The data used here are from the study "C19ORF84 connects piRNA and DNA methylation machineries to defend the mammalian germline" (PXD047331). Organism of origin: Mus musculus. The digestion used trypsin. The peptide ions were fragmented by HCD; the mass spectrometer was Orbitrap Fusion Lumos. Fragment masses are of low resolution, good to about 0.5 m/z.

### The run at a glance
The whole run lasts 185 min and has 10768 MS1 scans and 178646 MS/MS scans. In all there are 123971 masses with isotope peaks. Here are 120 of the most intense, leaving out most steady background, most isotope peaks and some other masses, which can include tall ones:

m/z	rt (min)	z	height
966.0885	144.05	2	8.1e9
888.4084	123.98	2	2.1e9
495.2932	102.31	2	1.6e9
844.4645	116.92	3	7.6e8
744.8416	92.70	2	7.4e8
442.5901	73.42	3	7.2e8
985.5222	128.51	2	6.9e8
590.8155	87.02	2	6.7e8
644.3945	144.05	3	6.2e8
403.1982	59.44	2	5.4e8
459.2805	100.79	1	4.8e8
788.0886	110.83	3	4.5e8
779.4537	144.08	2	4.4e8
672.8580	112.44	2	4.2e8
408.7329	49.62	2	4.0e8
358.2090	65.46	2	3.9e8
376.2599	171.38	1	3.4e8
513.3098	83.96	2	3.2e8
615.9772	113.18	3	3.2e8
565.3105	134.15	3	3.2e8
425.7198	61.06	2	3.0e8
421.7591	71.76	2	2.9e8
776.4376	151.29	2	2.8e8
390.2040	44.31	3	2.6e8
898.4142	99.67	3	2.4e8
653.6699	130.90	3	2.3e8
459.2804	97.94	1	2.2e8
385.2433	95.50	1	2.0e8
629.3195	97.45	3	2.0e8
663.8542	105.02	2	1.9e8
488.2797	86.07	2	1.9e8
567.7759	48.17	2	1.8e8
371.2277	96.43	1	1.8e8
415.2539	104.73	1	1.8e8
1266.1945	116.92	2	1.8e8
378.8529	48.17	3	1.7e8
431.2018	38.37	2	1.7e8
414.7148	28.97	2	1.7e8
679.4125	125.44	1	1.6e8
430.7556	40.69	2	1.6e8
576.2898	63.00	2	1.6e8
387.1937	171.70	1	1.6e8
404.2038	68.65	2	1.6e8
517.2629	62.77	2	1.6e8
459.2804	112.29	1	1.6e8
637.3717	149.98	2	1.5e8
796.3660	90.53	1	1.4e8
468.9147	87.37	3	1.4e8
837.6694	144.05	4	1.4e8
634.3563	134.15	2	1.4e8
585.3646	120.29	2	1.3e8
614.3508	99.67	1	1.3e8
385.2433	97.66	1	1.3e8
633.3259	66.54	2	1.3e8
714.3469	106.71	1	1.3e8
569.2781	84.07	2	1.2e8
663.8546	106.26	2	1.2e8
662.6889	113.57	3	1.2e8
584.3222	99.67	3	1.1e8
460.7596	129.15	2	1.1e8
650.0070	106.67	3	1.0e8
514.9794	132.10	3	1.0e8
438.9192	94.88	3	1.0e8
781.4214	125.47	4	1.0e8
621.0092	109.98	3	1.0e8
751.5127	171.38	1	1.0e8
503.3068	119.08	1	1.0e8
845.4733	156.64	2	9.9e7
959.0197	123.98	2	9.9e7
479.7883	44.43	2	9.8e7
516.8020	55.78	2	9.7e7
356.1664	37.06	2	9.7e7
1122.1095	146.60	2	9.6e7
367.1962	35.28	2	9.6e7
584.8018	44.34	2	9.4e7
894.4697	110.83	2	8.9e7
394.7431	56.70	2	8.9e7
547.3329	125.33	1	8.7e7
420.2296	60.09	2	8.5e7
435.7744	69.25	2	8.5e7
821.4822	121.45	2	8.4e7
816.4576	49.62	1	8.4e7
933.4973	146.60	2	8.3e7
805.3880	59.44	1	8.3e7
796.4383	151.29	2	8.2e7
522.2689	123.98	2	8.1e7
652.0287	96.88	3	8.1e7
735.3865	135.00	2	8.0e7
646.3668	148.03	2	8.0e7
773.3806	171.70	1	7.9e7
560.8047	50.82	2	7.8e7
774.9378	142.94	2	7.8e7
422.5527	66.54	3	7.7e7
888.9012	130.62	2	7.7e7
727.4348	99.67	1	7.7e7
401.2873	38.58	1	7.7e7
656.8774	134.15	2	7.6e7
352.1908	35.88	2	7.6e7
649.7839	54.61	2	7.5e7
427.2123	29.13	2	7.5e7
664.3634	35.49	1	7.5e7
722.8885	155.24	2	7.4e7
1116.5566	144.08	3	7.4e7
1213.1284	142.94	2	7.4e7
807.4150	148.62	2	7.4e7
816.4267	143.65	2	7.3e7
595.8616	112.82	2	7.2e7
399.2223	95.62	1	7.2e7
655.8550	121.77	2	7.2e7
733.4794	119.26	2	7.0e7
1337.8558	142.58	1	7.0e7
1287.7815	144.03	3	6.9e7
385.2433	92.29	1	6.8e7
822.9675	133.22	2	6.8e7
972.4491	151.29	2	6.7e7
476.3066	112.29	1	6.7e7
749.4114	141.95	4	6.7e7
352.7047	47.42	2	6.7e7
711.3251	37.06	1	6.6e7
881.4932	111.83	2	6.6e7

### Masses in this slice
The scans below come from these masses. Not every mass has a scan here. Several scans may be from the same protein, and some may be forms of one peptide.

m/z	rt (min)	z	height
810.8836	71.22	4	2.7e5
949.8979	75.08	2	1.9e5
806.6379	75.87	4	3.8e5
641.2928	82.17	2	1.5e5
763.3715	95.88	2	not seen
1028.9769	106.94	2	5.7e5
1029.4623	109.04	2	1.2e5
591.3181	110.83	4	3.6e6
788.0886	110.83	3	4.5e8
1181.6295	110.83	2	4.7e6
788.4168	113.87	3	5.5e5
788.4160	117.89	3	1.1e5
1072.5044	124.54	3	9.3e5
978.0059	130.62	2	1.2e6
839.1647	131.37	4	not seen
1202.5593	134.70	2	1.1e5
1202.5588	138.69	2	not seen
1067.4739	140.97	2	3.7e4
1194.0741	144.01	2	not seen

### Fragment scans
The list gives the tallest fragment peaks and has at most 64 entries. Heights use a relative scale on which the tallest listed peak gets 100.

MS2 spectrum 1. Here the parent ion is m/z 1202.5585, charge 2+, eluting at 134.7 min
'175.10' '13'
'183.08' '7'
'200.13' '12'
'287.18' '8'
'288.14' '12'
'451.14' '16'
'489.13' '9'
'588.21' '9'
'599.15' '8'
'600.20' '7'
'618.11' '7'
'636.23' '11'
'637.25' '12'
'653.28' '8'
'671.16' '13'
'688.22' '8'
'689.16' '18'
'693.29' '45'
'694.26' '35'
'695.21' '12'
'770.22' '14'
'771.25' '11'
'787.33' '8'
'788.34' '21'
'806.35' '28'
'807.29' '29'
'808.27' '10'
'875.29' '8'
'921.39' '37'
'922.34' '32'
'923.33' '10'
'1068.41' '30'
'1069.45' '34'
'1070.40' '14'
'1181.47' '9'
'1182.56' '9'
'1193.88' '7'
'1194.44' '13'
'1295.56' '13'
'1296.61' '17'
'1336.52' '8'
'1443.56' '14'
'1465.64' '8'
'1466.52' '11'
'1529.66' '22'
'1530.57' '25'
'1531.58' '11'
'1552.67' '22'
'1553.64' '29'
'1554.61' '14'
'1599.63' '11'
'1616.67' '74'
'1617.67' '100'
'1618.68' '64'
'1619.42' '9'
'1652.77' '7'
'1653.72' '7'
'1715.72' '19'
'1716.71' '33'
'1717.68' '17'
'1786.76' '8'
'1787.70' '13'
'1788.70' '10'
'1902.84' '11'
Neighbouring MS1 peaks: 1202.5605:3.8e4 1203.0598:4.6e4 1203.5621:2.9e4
Matches:
#1 AQSSQ[Deamidated]DAVSSM[Oxidation]NLFDLGGQYLR (confidence 0.55)
#2 AQSSQDAVSSM[Oxidation]N[Deamidated]LFDLGGQYLR (confidence 0.35)
Fragment assignments (top candidate): 175.10: y1 | 183.08: b2-NH3 | 200.13: b2 | 287.18: b3 | 288.14: y2 | 451.14: y3 | 618.11: b6 | 636.23: y5 | 671.16: b7-H2O | 689.16: b7 | 693.29: y6 | 770.22: b8-H2O | 788.34: b8 or y7-H2O | 806.35: y7 | 875.29: b9 | 921.39: y8 | 1068.41: y9 | 1181.47: y10 | 1194.44: p-NH3 2+ | 1295.56: y11 | 1336.52: b13 | 1465.64: b14-H2O | 1466.52: b14-NH3 | 1529.66: y13 | 1530.57: y13 iso1 | 1599.63: y14-NH3 | 1616.67: y14 | 1715.72: y15 | 1786.76: y16

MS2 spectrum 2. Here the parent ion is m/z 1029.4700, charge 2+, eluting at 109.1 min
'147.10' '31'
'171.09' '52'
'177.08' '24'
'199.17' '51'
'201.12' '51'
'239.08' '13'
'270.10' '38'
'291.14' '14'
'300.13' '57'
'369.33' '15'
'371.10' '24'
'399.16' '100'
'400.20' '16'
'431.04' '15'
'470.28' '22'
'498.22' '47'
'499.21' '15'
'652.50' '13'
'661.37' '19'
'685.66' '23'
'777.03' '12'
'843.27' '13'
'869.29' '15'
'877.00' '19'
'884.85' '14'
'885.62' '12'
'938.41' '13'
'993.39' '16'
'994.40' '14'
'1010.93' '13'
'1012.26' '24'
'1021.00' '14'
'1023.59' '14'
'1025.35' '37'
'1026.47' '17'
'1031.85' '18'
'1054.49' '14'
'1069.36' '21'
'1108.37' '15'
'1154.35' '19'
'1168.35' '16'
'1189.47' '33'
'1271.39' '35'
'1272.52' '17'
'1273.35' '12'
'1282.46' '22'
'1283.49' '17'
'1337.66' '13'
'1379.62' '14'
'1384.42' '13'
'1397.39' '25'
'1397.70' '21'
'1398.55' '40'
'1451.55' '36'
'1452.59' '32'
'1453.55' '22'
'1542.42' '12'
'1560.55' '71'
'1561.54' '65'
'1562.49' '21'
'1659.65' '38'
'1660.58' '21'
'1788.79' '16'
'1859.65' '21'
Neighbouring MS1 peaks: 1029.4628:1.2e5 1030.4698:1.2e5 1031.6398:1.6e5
Matches:
#1 VVAEVYDQERFDN[Deamidated]SDLSA (confidence 0.80)
Fragment assignments: 171.09: a2 | 177.08: y2 | 199.17: b2 | 270.10: b3 | 371.10: a4 | 399.16: b4 | 400.20: b4 iso1 | 470.28: a5 | 498.22: b5 | 499.21: b5 iso1 | 661.37: b6 | 869.29: y8 | 884.85: b15 2+ | 1025.35: y9 | 1026.47: y9 iso1 | 1154.35: y10 | 1189.47: b10 | 1282.46: y11 | 1283.49: y11 iso1 | 1397.39: y12 | 1451.55: b12 | 1452.59: b12 iso1 | 1560.55: y13 | 1561.54: y13 iso1 | 1659.65: y14 | 1660.58: y14 iso1 | 1788.79: y15 | 1859.65: y16

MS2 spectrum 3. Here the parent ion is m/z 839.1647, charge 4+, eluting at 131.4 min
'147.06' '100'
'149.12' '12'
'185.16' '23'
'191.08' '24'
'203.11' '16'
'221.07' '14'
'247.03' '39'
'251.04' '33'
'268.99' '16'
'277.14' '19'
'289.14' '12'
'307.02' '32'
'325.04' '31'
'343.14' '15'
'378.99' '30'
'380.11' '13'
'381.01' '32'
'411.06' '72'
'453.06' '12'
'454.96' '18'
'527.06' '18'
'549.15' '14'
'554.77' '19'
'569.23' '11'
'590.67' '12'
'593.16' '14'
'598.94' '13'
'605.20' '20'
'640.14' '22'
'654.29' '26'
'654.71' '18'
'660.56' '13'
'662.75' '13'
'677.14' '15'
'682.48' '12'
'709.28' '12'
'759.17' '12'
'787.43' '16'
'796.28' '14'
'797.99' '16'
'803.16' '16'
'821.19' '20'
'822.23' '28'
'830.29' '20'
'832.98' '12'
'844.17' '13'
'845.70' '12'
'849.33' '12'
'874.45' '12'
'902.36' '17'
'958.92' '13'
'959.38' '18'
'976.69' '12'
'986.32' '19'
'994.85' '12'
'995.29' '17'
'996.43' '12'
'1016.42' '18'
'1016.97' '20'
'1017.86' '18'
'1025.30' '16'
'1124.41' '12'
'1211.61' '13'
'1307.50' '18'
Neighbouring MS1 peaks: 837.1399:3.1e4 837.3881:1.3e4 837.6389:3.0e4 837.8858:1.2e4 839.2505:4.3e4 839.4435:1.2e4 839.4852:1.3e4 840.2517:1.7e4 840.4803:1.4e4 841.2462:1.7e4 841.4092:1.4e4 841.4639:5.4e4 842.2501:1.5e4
Matches:
#1 HKGFAFVEYEVPEAAQLALEQM[Oxidation]NSVM[Oxidation]LGGR (confidence 0.90)
Fragment assignments: 289.14: y3 | 325.04: y6 2+ | 549.15: y5 | 654.29: b11 2+ | 787.43: b7 | 803.16: b14 2+ | 849.33: y8 | 959.38: b17 2+ | 994.85: b18 2+ | 1124.41: y10 | 1307.50: b11

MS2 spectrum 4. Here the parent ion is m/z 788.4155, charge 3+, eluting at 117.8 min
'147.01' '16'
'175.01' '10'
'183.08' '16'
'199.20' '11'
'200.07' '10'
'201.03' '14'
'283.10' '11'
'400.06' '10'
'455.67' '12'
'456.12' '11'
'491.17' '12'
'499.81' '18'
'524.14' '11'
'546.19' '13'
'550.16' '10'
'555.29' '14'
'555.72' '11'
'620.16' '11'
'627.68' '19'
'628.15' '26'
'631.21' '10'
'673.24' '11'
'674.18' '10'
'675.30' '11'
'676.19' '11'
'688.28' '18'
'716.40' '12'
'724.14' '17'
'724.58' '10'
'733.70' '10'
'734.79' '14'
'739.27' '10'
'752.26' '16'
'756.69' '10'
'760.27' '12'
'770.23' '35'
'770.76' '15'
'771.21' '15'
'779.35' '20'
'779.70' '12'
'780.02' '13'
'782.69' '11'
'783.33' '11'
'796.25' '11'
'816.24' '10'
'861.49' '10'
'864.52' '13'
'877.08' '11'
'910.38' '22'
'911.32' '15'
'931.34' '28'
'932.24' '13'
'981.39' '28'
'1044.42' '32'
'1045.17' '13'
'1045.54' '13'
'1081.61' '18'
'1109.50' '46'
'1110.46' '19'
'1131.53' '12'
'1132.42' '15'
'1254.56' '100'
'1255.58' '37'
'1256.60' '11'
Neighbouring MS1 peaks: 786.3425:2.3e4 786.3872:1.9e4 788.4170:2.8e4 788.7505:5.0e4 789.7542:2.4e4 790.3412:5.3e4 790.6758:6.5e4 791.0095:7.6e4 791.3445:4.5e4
Matches:
#1 VGRPSNIGQ[Deamidated]AQPIIDQLAEEAR (confidence 0.55)
#2 VGRPSN[Deamidated]IGQAQPIIDQLAEEAR (confidence 0.35)
Fragment assignments (top candidate): 175.01: y1 | 455.67: b9 2+ | 491.17: b10 2+ | 546.19: b11-H2O 2+ | 555.29: b11 2+ | 627.68: y11 2+ | 688.28: y6 | 816.24: y7 | 877.08: y16 2+ | 910.38: b9 | 911.32: b9 iso1 | 931.34: y8 | 932.24: y8 iso1 | 981.39: b10 | 1044.42: y9 | 1109.50: b11 | 1110.46: b11 iso1 | 1132.42: y21 2+ | 1254.56: y11 | 1255.58: y11 iso1

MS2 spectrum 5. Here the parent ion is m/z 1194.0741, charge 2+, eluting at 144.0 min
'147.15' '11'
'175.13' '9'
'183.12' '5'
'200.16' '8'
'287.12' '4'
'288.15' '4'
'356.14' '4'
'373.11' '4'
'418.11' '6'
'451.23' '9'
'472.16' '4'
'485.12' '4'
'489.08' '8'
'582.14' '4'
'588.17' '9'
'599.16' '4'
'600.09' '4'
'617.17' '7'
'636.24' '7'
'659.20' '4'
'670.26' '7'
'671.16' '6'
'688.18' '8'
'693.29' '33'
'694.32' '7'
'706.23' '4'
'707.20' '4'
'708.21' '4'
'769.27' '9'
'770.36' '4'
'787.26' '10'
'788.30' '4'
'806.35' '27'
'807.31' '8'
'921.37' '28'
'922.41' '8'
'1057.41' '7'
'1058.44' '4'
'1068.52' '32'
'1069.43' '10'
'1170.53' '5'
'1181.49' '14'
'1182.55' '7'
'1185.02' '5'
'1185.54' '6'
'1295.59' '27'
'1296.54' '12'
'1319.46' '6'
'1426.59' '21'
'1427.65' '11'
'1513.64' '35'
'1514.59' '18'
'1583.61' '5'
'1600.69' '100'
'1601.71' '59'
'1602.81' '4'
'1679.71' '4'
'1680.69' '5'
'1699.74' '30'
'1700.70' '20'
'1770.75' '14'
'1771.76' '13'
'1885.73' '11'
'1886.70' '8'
Matches:
#1 AQSSQDAVSSMNLFDLGGQYLR (confidence 0.99)
Fragment assignments: 175.13: y1 | 183.12: b2-NH3 | 200.16: b2 | 287.12: b3 | 288.15: y2 | 356.14: b4-H2O | 451.23: y3 | 485.12: b5-NH3 | 599.16: b6-H2O | 617.17: b6 | 636.24: y5 | 670.26: b7-H2O | 688.18: b7 | 693.29: y6 | 694.32: y6 iso1 | 769.27: b8-H2O | 787.26: b8 | 806.35: y7 | 807.31: y7 iso1 | 921.37: y8 | 922.41: y8 iso1 | 1068.52: y9 | 1069.43: y9 iso1 | 1181.49: y10 | 1182.55: y10 iso1 | 1185.02: p-H2O 2+ | 1295.59: y11 | 1296.54: y11 iso1 | 1319.46: b13 | 1426.59: y12 | 1427.65: y12 iso1 | 1513.64: y13 | 1514.59: y13 iso1 | 1583.61: y14-NH3 | 1600.69: y14 | 1601.71: y14 iso1 | 1699.74: y15 | 1700.70: y15 iso1 | 1770.75: y16 | 1771.76: y16 iso1 | 1885.73: y17 | 1886.70: y17 iso1

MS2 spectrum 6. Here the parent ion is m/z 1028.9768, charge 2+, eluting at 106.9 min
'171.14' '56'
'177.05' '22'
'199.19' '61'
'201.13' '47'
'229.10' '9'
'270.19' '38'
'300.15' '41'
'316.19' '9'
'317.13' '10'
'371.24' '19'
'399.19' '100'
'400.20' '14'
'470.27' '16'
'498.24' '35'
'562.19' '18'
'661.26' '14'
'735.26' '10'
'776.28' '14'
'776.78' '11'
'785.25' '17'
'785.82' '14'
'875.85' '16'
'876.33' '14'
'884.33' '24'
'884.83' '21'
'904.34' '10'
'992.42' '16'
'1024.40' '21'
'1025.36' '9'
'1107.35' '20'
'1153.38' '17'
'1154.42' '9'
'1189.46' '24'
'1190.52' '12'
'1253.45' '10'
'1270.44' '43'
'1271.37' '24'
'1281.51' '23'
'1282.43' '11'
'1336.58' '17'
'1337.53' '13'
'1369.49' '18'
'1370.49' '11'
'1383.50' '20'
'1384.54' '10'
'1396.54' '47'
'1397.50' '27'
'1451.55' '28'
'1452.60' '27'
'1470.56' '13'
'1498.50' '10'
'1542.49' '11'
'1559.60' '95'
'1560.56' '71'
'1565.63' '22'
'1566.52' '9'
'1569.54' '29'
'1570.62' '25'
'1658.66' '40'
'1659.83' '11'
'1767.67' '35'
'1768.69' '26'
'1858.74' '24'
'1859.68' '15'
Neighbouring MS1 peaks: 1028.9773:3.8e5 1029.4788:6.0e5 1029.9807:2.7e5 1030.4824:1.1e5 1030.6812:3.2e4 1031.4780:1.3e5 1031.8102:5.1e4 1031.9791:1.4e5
Matches:
#1 VVAEVYDQERFDNSDLSA (confidence 0.99)
Fragment assignments: 171.14: a2 | 177.05: y2 | 199.19: b2 | 270.19: b3 | 371.24: a4 | 399.19: b4 | 400.20: b4 iso1 | 470.27: a5 | 498.24: b5 | 661.26: b6 | 776.28: b7 | 876.33: a8 | 884.33: b15 2+ | 904.34: b8 | 1024.40: y9 | 1025.36: y9 iso1 | 1153.38: y10 | 1154.42: y10 iso1 | 1189.46: b10 | 1190.52: b10 iso1 | 1281.51: y11 | 1282.43: y11 iso1 | 1336.58: b11 | 1337.53: b11 iso1 | 1396.54: y12 | 1397.50: y12 iso1 | 1451.55: b12 | 1452.60: b12 iso1 | 1542.49: y13-NH3 | 1559.60: y13 | 1560.56: y13 iso1 | 1565.63: b13 | 1566.52: b13 iso1 | 1658.66: y14 | 1659.83: y14 iso1 | 1767.67: b15 | 1768.69: b15 iso1 | 1858.74: y16 | 1859.68: y16 iso1

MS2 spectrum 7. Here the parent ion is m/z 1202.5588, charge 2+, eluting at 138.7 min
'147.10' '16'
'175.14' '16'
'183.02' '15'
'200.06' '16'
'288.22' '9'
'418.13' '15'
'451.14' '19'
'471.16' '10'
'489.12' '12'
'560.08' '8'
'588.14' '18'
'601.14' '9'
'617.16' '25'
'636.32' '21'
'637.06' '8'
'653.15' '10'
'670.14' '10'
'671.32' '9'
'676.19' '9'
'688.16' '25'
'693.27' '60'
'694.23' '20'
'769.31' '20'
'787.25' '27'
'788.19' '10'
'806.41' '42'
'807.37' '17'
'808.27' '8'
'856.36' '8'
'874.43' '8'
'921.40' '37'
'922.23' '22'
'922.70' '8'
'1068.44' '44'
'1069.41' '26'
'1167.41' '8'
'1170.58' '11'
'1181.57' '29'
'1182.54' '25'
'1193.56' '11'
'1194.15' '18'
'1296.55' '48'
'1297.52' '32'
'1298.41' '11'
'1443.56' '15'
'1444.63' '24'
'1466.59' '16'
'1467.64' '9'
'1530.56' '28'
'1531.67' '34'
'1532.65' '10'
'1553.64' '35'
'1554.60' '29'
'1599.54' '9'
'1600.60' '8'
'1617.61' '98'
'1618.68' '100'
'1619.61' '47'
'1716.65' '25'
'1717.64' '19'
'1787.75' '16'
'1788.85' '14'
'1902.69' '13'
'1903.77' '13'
Against scan 5, this peptide measures about 16.97 Da heavier. Shared peaks include that scan's y2, y3, y5, y6, y7, y8, y9 and y10. Shifted by that mass: that scan's y12 to 1443.56, y13 to 1530.56, y14 to 1617.61, y15 to 1716.65, y16 to 1787.75.
Matches:
#1 AQSSQDAVSSM[Oxidation]N[Deamidated]LFDLGGQYLR (confidence 0.95)
Fragment assignments: 175.14: y1 | 183.02: b2-NH3 | 200.06: b2 | 288.22: y2 | 451.14: y3 | 617.16: b6 | 636.32: y5 | 670.14: b7-H2O | 676.19: y6-NH3 | 688.16: b7 | 693.27: y6 | 694.23: y6 iso1 | 769.31: b8-H2O | 787.25: b8 | 788.19: b8 iso1 | 806.41: y7 | 807.37: y7 iso1 | 856.36: b9-H2O | 874.43: b9 | 921.40: y8 | 922.23: y8 iso1 | 1068.44: y9 | 1069.41: y9 iso1 | 1167.41: y21 2+ | 1181.57: y10 | 1182.54: y10 iso1 | 1193.56: p-H2O 2+ | 1296.55: y11 | 1297.52: y11 iso1 | 1443.56: y12 | 1466.59: b14-NH3 | 1467.64: b14-NH3 iso1 | 1530.56: y13 | 1617.61: y14 | 1618.68: y14 iso1 | 1716.65: y15 | 1717.64: y15 iso1 | 1787.75: y16 | 1788.85: y16 iso1 | 1902.69: y17 | 1903.77: y17 iso1

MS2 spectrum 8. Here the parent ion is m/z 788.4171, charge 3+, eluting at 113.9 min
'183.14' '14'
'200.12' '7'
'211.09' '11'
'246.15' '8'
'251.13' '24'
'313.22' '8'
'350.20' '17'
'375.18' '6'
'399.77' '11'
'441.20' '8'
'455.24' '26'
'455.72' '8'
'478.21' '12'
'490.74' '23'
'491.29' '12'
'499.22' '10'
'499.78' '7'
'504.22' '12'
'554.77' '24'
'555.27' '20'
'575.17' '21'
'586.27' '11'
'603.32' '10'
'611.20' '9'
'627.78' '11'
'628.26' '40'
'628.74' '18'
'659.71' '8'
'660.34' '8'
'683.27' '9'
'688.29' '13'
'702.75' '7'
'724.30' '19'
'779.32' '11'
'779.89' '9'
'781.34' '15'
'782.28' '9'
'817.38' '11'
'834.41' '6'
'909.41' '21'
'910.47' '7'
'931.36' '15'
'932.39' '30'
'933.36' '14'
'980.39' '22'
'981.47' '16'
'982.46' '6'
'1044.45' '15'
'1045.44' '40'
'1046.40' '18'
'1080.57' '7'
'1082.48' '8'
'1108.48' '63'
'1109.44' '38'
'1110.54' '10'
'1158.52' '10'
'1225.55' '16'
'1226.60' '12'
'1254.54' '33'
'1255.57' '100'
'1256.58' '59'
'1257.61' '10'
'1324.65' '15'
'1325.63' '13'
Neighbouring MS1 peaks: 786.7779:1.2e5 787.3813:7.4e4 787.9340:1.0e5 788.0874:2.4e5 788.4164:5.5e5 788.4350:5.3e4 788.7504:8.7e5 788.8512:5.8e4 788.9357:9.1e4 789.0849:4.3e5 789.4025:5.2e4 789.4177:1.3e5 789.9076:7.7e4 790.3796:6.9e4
Matches:
#1 VGRPSNIGQAQPIIDQ[Deamidated]LAEEAR (confidence 0.98)
Fragment assignments: 246.15: y2 | 313.22: b3 | 375.18: y3 | 455.24: b9 2+ | 490.74: b10 2+ | 504.22: y4 | 554.77: b11 2+ | 575.17: y5 | 603.32: b12 2+ | 611.20: b6 | 628.26: y11 2+ | 660.34: b13 2+ | 683.27: y12-H2O 2+ | 688.29: y6 | 724.30: b7 | 781.34: b8 | 782.28: b8 iso1 | 817.38: y7 | 909.41: b9 | 910.47: b9 iso1 | 932.39: y8 | 933.36: y8 iso1 | 980.39: b10 | 981.47: b10 iso1 | 1045.44: y9 | 1046.40: y9 iso1 | 1108.48: b11 | 1109.44: b11 iso1 | 1158.52: y10 | 1255.57: y11 | 1256.58: y11 iso1

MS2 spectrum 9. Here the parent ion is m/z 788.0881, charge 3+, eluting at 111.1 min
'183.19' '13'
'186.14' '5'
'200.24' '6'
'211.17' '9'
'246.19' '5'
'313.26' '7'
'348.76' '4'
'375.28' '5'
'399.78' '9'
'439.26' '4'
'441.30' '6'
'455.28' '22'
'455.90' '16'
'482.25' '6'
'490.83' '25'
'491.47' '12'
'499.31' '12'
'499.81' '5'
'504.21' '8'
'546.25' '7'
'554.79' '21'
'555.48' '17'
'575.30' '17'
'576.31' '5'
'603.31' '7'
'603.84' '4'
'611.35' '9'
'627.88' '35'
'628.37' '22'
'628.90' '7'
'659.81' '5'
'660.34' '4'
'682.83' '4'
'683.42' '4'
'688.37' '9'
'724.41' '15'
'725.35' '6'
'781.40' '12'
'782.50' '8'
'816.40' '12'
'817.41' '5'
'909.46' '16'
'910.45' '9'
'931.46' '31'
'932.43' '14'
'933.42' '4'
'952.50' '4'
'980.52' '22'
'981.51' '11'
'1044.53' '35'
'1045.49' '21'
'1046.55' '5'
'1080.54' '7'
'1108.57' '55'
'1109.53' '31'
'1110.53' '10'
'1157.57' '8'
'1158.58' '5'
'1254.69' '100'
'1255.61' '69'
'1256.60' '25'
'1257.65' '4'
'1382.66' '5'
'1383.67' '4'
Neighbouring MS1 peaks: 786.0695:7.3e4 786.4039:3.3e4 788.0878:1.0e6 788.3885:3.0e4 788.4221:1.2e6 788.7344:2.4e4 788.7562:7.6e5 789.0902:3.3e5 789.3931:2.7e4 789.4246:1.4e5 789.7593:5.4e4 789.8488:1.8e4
Compared with scan 8, this peptide measures about 0.99 Da lighter. Shared peaks include that scan's b11 2+, b12 2+, y2, y3, y4, y5, y6 and y11 2+.
Matches:
#1 VGRPSNIGQAQPIIDQLAEEAR (confidence 0.99)
Fragment assignments: 246.19: y2 | 313.26: b3 | 375.28: y3 | 455.28: b9 2+ | 490.83: b10 2+ | 504.21: y4 | 554.79: b11 2+ | 575.30: y5 | 576.31: y5 iso1 | 603.31: b12 2+ | 611.35: b6 | 627.88: y11 2+ | 659.81: b13 2+ | 682.83: y12-H2O 2+ | 688.37: y6 | 724.41: b7 | 725.35: b7 iso1 | 781.40: b8 | 816.40: y7 | 817.41: y7 iso1 | 909.46: b9 | 910.45: b9 iso1 | 931.46: y8 | 932.43: y8 iso1 | 952.50: a10 | 980.52: b10 | 981.51: b10 iso1 | 1044.53: y9 | 1045.49: y9 iso1 | 1108.57: b11 | 1109.53: b11 iso1 | 1157.57: y10 | 1158.58: y10 iso1 | 1254.69: y11 | 1255.61: y11 iso1 | 1382.66: y12 | 1383.67: y12 iso1

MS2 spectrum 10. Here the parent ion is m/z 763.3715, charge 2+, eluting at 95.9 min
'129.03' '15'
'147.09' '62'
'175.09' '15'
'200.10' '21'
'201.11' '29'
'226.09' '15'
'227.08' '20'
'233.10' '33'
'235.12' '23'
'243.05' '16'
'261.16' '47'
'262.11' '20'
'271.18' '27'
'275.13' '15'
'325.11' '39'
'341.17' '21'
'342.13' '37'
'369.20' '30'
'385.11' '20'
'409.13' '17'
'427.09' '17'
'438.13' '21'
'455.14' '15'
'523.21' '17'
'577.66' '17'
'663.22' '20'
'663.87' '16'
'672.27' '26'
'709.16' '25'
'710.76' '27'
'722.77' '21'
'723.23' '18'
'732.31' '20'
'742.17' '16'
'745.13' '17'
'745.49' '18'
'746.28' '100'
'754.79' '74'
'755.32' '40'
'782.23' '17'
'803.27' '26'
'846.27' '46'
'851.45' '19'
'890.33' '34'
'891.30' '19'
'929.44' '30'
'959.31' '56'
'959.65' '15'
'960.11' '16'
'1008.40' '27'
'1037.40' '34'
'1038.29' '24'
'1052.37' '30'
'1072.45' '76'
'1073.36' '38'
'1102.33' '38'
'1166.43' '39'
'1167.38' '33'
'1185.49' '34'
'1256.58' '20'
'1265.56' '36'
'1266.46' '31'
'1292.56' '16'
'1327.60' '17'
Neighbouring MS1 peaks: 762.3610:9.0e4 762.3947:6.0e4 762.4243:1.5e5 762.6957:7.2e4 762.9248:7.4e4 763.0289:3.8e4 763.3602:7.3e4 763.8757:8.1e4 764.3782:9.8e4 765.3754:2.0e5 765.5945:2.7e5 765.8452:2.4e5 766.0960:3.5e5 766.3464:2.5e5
Matches:
#1 IFVEFSMASETHK (confidence 0.99)
Fragment assignments: 129.03: y1-H2O | 147.09: y1 | 233.10: a2 | 243.05: b2-H2O | 261.16: b2 | 342.13: b3-H2O | 385.11: y3 | 672.27: y6 | 723.23: b6 | 754.79: p-H2O 2+ | 755.32: p-NH3 2+ | 803.27: y7 | 890.33: y8 | 891.30: y8 iso1 | 1037.40: y9 | 1038.29: y9 iso1 | 1166.43: y10 | 1167.38: y10 iso1 | 1265.56: y11 | 1266.46: y11 iso1

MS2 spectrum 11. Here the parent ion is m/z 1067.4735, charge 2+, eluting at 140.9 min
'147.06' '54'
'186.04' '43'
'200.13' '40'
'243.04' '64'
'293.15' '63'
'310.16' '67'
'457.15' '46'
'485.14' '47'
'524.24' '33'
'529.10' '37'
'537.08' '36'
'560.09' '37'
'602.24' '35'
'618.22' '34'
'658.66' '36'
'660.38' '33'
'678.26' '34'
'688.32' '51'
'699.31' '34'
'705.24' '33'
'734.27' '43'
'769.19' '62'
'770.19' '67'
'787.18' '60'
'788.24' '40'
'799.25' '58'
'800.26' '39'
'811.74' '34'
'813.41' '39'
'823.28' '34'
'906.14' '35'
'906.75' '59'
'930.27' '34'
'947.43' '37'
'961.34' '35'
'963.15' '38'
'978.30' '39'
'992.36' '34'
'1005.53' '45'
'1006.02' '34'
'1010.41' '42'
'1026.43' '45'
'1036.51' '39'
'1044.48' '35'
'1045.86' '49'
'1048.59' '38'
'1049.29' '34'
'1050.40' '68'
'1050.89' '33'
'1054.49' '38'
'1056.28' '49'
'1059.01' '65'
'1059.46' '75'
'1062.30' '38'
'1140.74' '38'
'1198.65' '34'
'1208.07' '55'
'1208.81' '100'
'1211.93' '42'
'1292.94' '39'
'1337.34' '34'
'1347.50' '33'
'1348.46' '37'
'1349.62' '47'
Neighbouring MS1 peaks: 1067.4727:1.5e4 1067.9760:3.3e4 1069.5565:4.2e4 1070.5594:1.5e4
Compared with scan 5, this peptide measures about 253.20 Da lighter. The peaks in common include that scan's b2, b7 and b8. Shifted by that mass: that scan's y14 to 1347.50 (y12 here).
Matches:
#1 AQSSQDAVSSM[Oxidation]NLFDLGGQY (confidence 0.85)
Fragment assignments: 200.13: b2 | 310.16: y2 | 485.14: b5-NH3 | 537.08: y5 | 688.32: b7 | 787.18: b8 | 799.25: y7 | 961.34: b10 | 1026.43: y9 | 1347.50: y12

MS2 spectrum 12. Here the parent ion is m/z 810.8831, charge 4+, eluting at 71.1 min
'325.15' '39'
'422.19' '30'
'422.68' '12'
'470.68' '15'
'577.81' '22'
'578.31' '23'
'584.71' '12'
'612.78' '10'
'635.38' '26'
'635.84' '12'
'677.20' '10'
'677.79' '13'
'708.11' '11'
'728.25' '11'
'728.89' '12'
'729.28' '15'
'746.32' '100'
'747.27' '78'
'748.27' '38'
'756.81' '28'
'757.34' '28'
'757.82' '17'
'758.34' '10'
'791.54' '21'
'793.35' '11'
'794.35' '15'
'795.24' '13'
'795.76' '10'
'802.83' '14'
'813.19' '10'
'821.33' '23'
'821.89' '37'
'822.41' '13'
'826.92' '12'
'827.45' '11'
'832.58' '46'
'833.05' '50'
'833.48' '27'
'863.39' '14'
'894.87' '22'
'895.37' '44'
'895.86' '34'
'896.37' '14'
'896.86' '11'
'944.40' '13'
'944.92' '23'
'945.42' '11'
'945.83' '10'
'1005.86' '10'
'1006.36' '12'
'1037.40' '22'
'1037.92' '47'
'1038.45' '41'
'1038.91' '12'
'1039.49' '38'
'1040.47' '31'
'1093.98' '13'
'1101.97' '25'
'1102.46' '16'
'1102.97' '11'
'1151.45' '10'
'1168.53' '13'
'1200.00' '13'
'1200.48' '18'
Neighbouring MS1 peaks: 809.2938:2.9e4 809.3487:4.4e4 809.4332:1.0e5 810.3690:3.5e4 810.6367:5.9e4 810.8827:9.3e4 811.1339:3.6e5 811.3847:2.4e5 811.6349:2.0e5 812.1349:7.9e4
Matches:
#1 RPQYSNPPVQGEVM[Oxidation]EGADN[Deamidated]QGAGEQGRPVR (confidence 0.70)
#2 RPQYSNPPVQGEVM[Oxidation]EGADNQ[Deamidated]GAGEQGRPVR (confidence 0.20)
Fragment assignments (top candidate): 422.19: b7 2+ | 577.81: y11 2+ | 612.78: b11 2+ | 635.38: y12 2+ | 728.25: b6-H2O or y14 2+ | 746.32: b6 | 756.81: y15 2+ | 821.33: y16 2+ | 832.58: y24 3+ | 895.37: y17 2+ | 944.92: y18 2+ | 1037.92: y20 2+ | 1101.97: y21 2+ | 1151.45: y22 2+ | 1200.48: b23 2+

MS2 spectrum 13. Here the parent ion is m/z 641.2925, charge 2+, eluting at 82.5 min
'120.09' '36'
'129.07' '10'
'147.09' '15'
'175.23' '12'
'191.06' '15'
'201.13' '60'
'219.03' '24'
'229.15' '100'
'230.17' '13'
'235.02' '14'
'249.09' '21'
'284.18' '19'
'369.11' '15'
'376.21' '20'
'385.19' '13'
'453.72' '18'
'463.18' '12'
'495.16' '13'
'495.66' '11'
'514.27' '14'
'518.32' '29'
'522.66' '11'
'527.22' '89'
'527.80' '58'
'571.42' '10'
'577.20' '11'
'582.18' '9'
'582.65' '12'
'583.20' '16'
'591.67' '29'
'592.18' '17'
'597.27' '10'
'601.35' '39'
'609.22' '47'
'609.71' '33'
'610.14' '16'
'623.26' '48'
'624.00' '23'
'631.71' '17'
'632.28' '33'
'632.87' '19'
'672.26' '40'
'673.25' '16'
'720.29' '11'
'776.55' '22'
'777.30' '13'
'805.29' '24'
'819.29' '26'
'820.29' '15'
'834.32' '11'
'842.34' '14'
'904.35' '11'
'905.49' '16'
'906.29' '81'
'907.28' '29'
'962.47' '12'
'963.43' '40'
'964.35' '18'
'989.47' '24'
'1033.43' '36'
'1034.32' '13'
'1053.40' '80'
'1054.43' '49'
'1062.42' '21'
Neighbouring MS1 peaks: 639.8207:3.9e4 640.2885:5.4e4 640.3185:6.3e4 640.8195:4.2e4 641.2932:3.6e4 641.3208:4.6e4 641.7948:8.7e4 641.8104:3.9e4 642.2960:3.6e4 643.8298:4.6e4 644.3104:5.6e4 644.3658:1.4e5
Against scan 10, this peptide measures about 244.16 Da lighter. Recurring here: that scan's y1, y3 and y6.
Matches:
#1 VEFSM[Oxidation]ASETHK (confidence 0.99)
Fragment assignments: 120.09: immonium F | 129.07: y1-H2O | 147.09: y1 | 201.13: a2 | 229.15: b2 | 284.18: y2 | 376.21: b3 | 385.19: y3 | 453.72: y8 2+ | 463.18: b4 | 514.27: y4 | 527.22: y9 2+ | 582.18: a5 | 591.67: y10 2+ | 592.18: b5-H2O | 601.35: y5 | 632.28: p-H2O 2+ | 672.26: y6 | 673.25: y6 iso1 | 819.29: y7 | 820.29: y7 iso1 | 906.29: y8 | 907.28: y8 iso1 | 1053.40: y9 | 1054.43: y9 iso1

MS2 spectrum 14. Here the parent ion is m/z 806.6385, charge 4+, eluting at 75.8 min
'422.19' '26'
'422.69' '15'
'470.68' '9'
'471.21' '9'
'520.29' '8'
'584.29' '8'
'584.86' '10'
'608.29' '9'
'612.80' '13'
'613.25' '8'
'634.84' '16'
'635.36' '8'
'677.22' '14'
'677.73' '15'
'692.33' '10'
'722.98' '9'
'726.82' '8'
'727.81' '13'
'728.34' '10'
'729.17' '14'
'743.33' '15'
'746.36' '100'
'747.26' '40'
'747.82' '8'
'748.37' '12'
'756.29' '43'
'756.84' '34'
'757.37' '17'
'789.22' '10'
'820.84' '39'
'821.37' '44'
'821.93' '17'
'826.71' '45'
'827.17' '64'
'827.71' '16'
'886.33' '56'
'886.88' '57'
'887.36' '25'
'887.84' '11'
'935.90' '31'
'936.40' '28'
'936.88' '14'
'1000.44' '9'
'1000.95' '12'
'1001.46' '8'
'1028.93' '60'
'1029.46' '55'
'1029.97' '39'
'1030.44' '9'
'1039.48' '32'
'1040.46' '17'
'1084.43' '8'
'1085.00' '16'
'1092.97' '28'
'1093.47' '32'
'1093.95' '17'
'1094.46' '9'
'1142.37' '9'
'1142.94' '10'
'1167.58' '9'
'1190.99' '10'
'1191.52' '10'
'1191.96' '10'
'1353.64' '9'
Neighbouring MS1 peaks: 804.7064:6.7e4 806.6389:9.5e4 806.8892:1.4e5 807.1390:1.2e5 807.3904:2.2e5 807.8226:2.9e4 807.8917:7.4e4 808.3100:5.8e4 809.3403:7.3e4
Matches:
#1 RPQYSNPPVQGEVMEGADNQGAGEQGRPVR (confidence 0.99)
Fragment assignments: 422.19: b7 2+ | 470.68: b8 2+ | 520.29: b9 2+ | 584.29: y5 | 612.80: b11 2+ | 634.84: y12 2+ | 692.33: y13 2+ | 726.82: b13 2+ | 727.81: y14 2+ | 729.17: y21 3+ or b6-NH3 | 746.36: b6 | 747.26: b6 iso1 | 756.29: y15 2+ | 821.37: y16 2+ | 827.17: y24 3+ | 886.88: y17 2+ | 935.90: y18 2+ | 1000.95: y19 2+ | 1028.93: y20 2+ | 1039.48: b9 | 1040.46: b9 iso1 | 1093.47: y21 2+ | 1142.94: y22 2+ | 1167.58: b10 | 1190.99: y23 2+ | 1353.64: b12

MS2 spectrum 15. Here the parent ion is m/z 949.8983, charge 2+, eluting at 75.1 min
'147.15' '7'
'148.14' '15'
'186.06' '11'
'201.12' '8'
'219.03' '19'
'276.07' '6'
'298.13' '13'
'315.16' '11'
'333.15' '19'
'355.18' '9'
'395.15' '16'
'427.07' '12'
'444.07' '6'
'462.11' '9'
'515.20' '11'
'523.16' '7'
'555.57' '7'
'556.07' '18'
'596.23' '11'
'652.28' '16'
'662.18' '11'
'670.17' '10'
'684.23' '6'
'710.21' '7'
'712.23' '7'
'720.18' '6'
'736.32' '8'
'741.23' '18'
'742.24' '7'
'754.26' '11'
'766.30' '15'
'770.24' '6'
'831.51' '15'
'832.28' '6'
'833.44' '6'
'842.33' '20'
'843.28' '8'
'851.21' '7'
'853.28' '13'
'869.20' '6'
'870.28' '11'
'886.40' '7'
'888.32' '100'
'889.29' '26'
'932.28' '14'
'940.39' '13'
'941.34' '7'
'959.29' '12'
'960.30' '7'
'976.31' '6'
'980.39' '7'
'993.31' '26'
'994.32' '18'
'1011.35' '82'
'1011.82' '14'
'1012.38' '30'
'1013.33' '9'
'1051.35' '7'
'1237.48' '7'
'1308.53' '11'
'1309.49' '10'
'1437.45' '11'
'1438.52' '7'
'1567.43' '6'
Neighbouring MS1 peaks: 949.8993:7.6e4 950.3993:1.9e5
Matches:
#1 AADPPAENSSAPEAEQ[Deamidated]GGAE (confidence 0.98)
Fragment assignments: 148.14: y1 | 201.12: y2-H2O | 219.03: y2 | 276.07: y3 | 315.16: y4-H2O | 333.15: y4 | 355.18: b4 | 444.07: y5-H2O | 462.11: y5 | 523.16: b6 | 652.28: b7 | 662.18: y7 | 766.30: b8 | 853.28: b9 | 870.28: y9-H2O | 888.32: y9 | 889.29: y9 iso1 | 940.39: b10 | 959.29: y10 | 960.30: y10 iso1 | 993.31: b11-H2O | 994.32: b11-H2O iso1 | 1011.35: b11 | 1237.48: b13 | 1308.53: b14 | 1309.49: b14 iso1 | 1437.45: b15 | 1438.52: b15 iso1

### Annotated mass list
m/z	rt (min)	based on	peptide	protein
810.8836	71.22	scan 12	RPQYSNPPVQGEVM[Oxidation]EGADN[Deamidated]QGAGEQGRPVR (site uncertain)	Ybx1
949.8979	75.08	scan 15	AADPPAENSSAPEAEQ[Deamidated]GGAE	Ybx1
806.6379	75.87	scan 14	RPQYSNPPVQGEVMEGADNQGAGEQGRPVR	Ybx1
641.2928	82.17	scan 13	VEFSM[Oxidation]ASETHK	Puf60
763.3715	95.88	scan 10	IFVEFSMASETHK	Puf60
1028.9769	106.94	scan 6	VVAEVYDQERFDNSDLSA	Puf60
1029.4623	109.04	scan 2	VVAEVYDQERFDN[Deamidated]SDLSA (uncertain)	Puf60, if the peptide is right
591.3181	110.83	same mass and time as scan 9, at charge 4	VGRPSNIGQAQPIIDQLAEEAR	Puf60
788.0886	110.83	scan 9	VGRPSNIGQAQPIIDQLAEEAR	Puf60
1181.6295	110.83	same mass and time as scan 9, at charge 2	VGRPSNIGQAQPIIDQLAEEAR	Puf60
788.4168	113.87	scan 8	VGRPSNIGQAQPIIDQ[Deamidated]LAEEAR	Puf60
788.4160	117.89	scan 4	VGRPSNIGQ[Deamidated]AQPIIDQLAEEAR (site uncertain)	Puf60
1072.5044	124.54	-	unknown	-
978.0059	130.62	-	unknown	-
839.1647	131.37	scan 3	HKGFAFVEYEVPEAAQLALEQM[Oxidation]NSVM[Oxidation]LGGR	Puf60
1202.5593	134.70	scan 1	AQSSQ[Deamidated]DAVSSM[Oxidation]NLFDLGGQYLR (site uncertain)	Puf60
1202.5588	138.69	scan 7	AQSSQDAVSSM[Oxidation]N[Deamidated]LFDLGGQYLR	Puf60
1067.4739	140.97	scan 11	AQSSQDAVSSM[Oxidation]NLFDLGGQY	Puf60
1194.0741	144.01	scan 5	AQSSQDAVSSMNLFDLGGQYLR	Puf60

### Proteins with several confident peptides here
- Scans 1, 3, 4, 5, 6, 7, 8, 9, 10, 11 and 13: 7 peptides of Poly(U)-binding-splicing factor PUF60 (Puf60, Q3UEB3). These scans cover residues 174-203, 207-228, 282-303, 520-532 and 547-564 of its 564 residues. Scan 2 may belong here too.
- Scans 12, 14 and 15: 2 peptides of Y-box-binding protein 1 (Ybx1, P62960). These scans cover residues 203-232 and 303-322 of its 322 residues.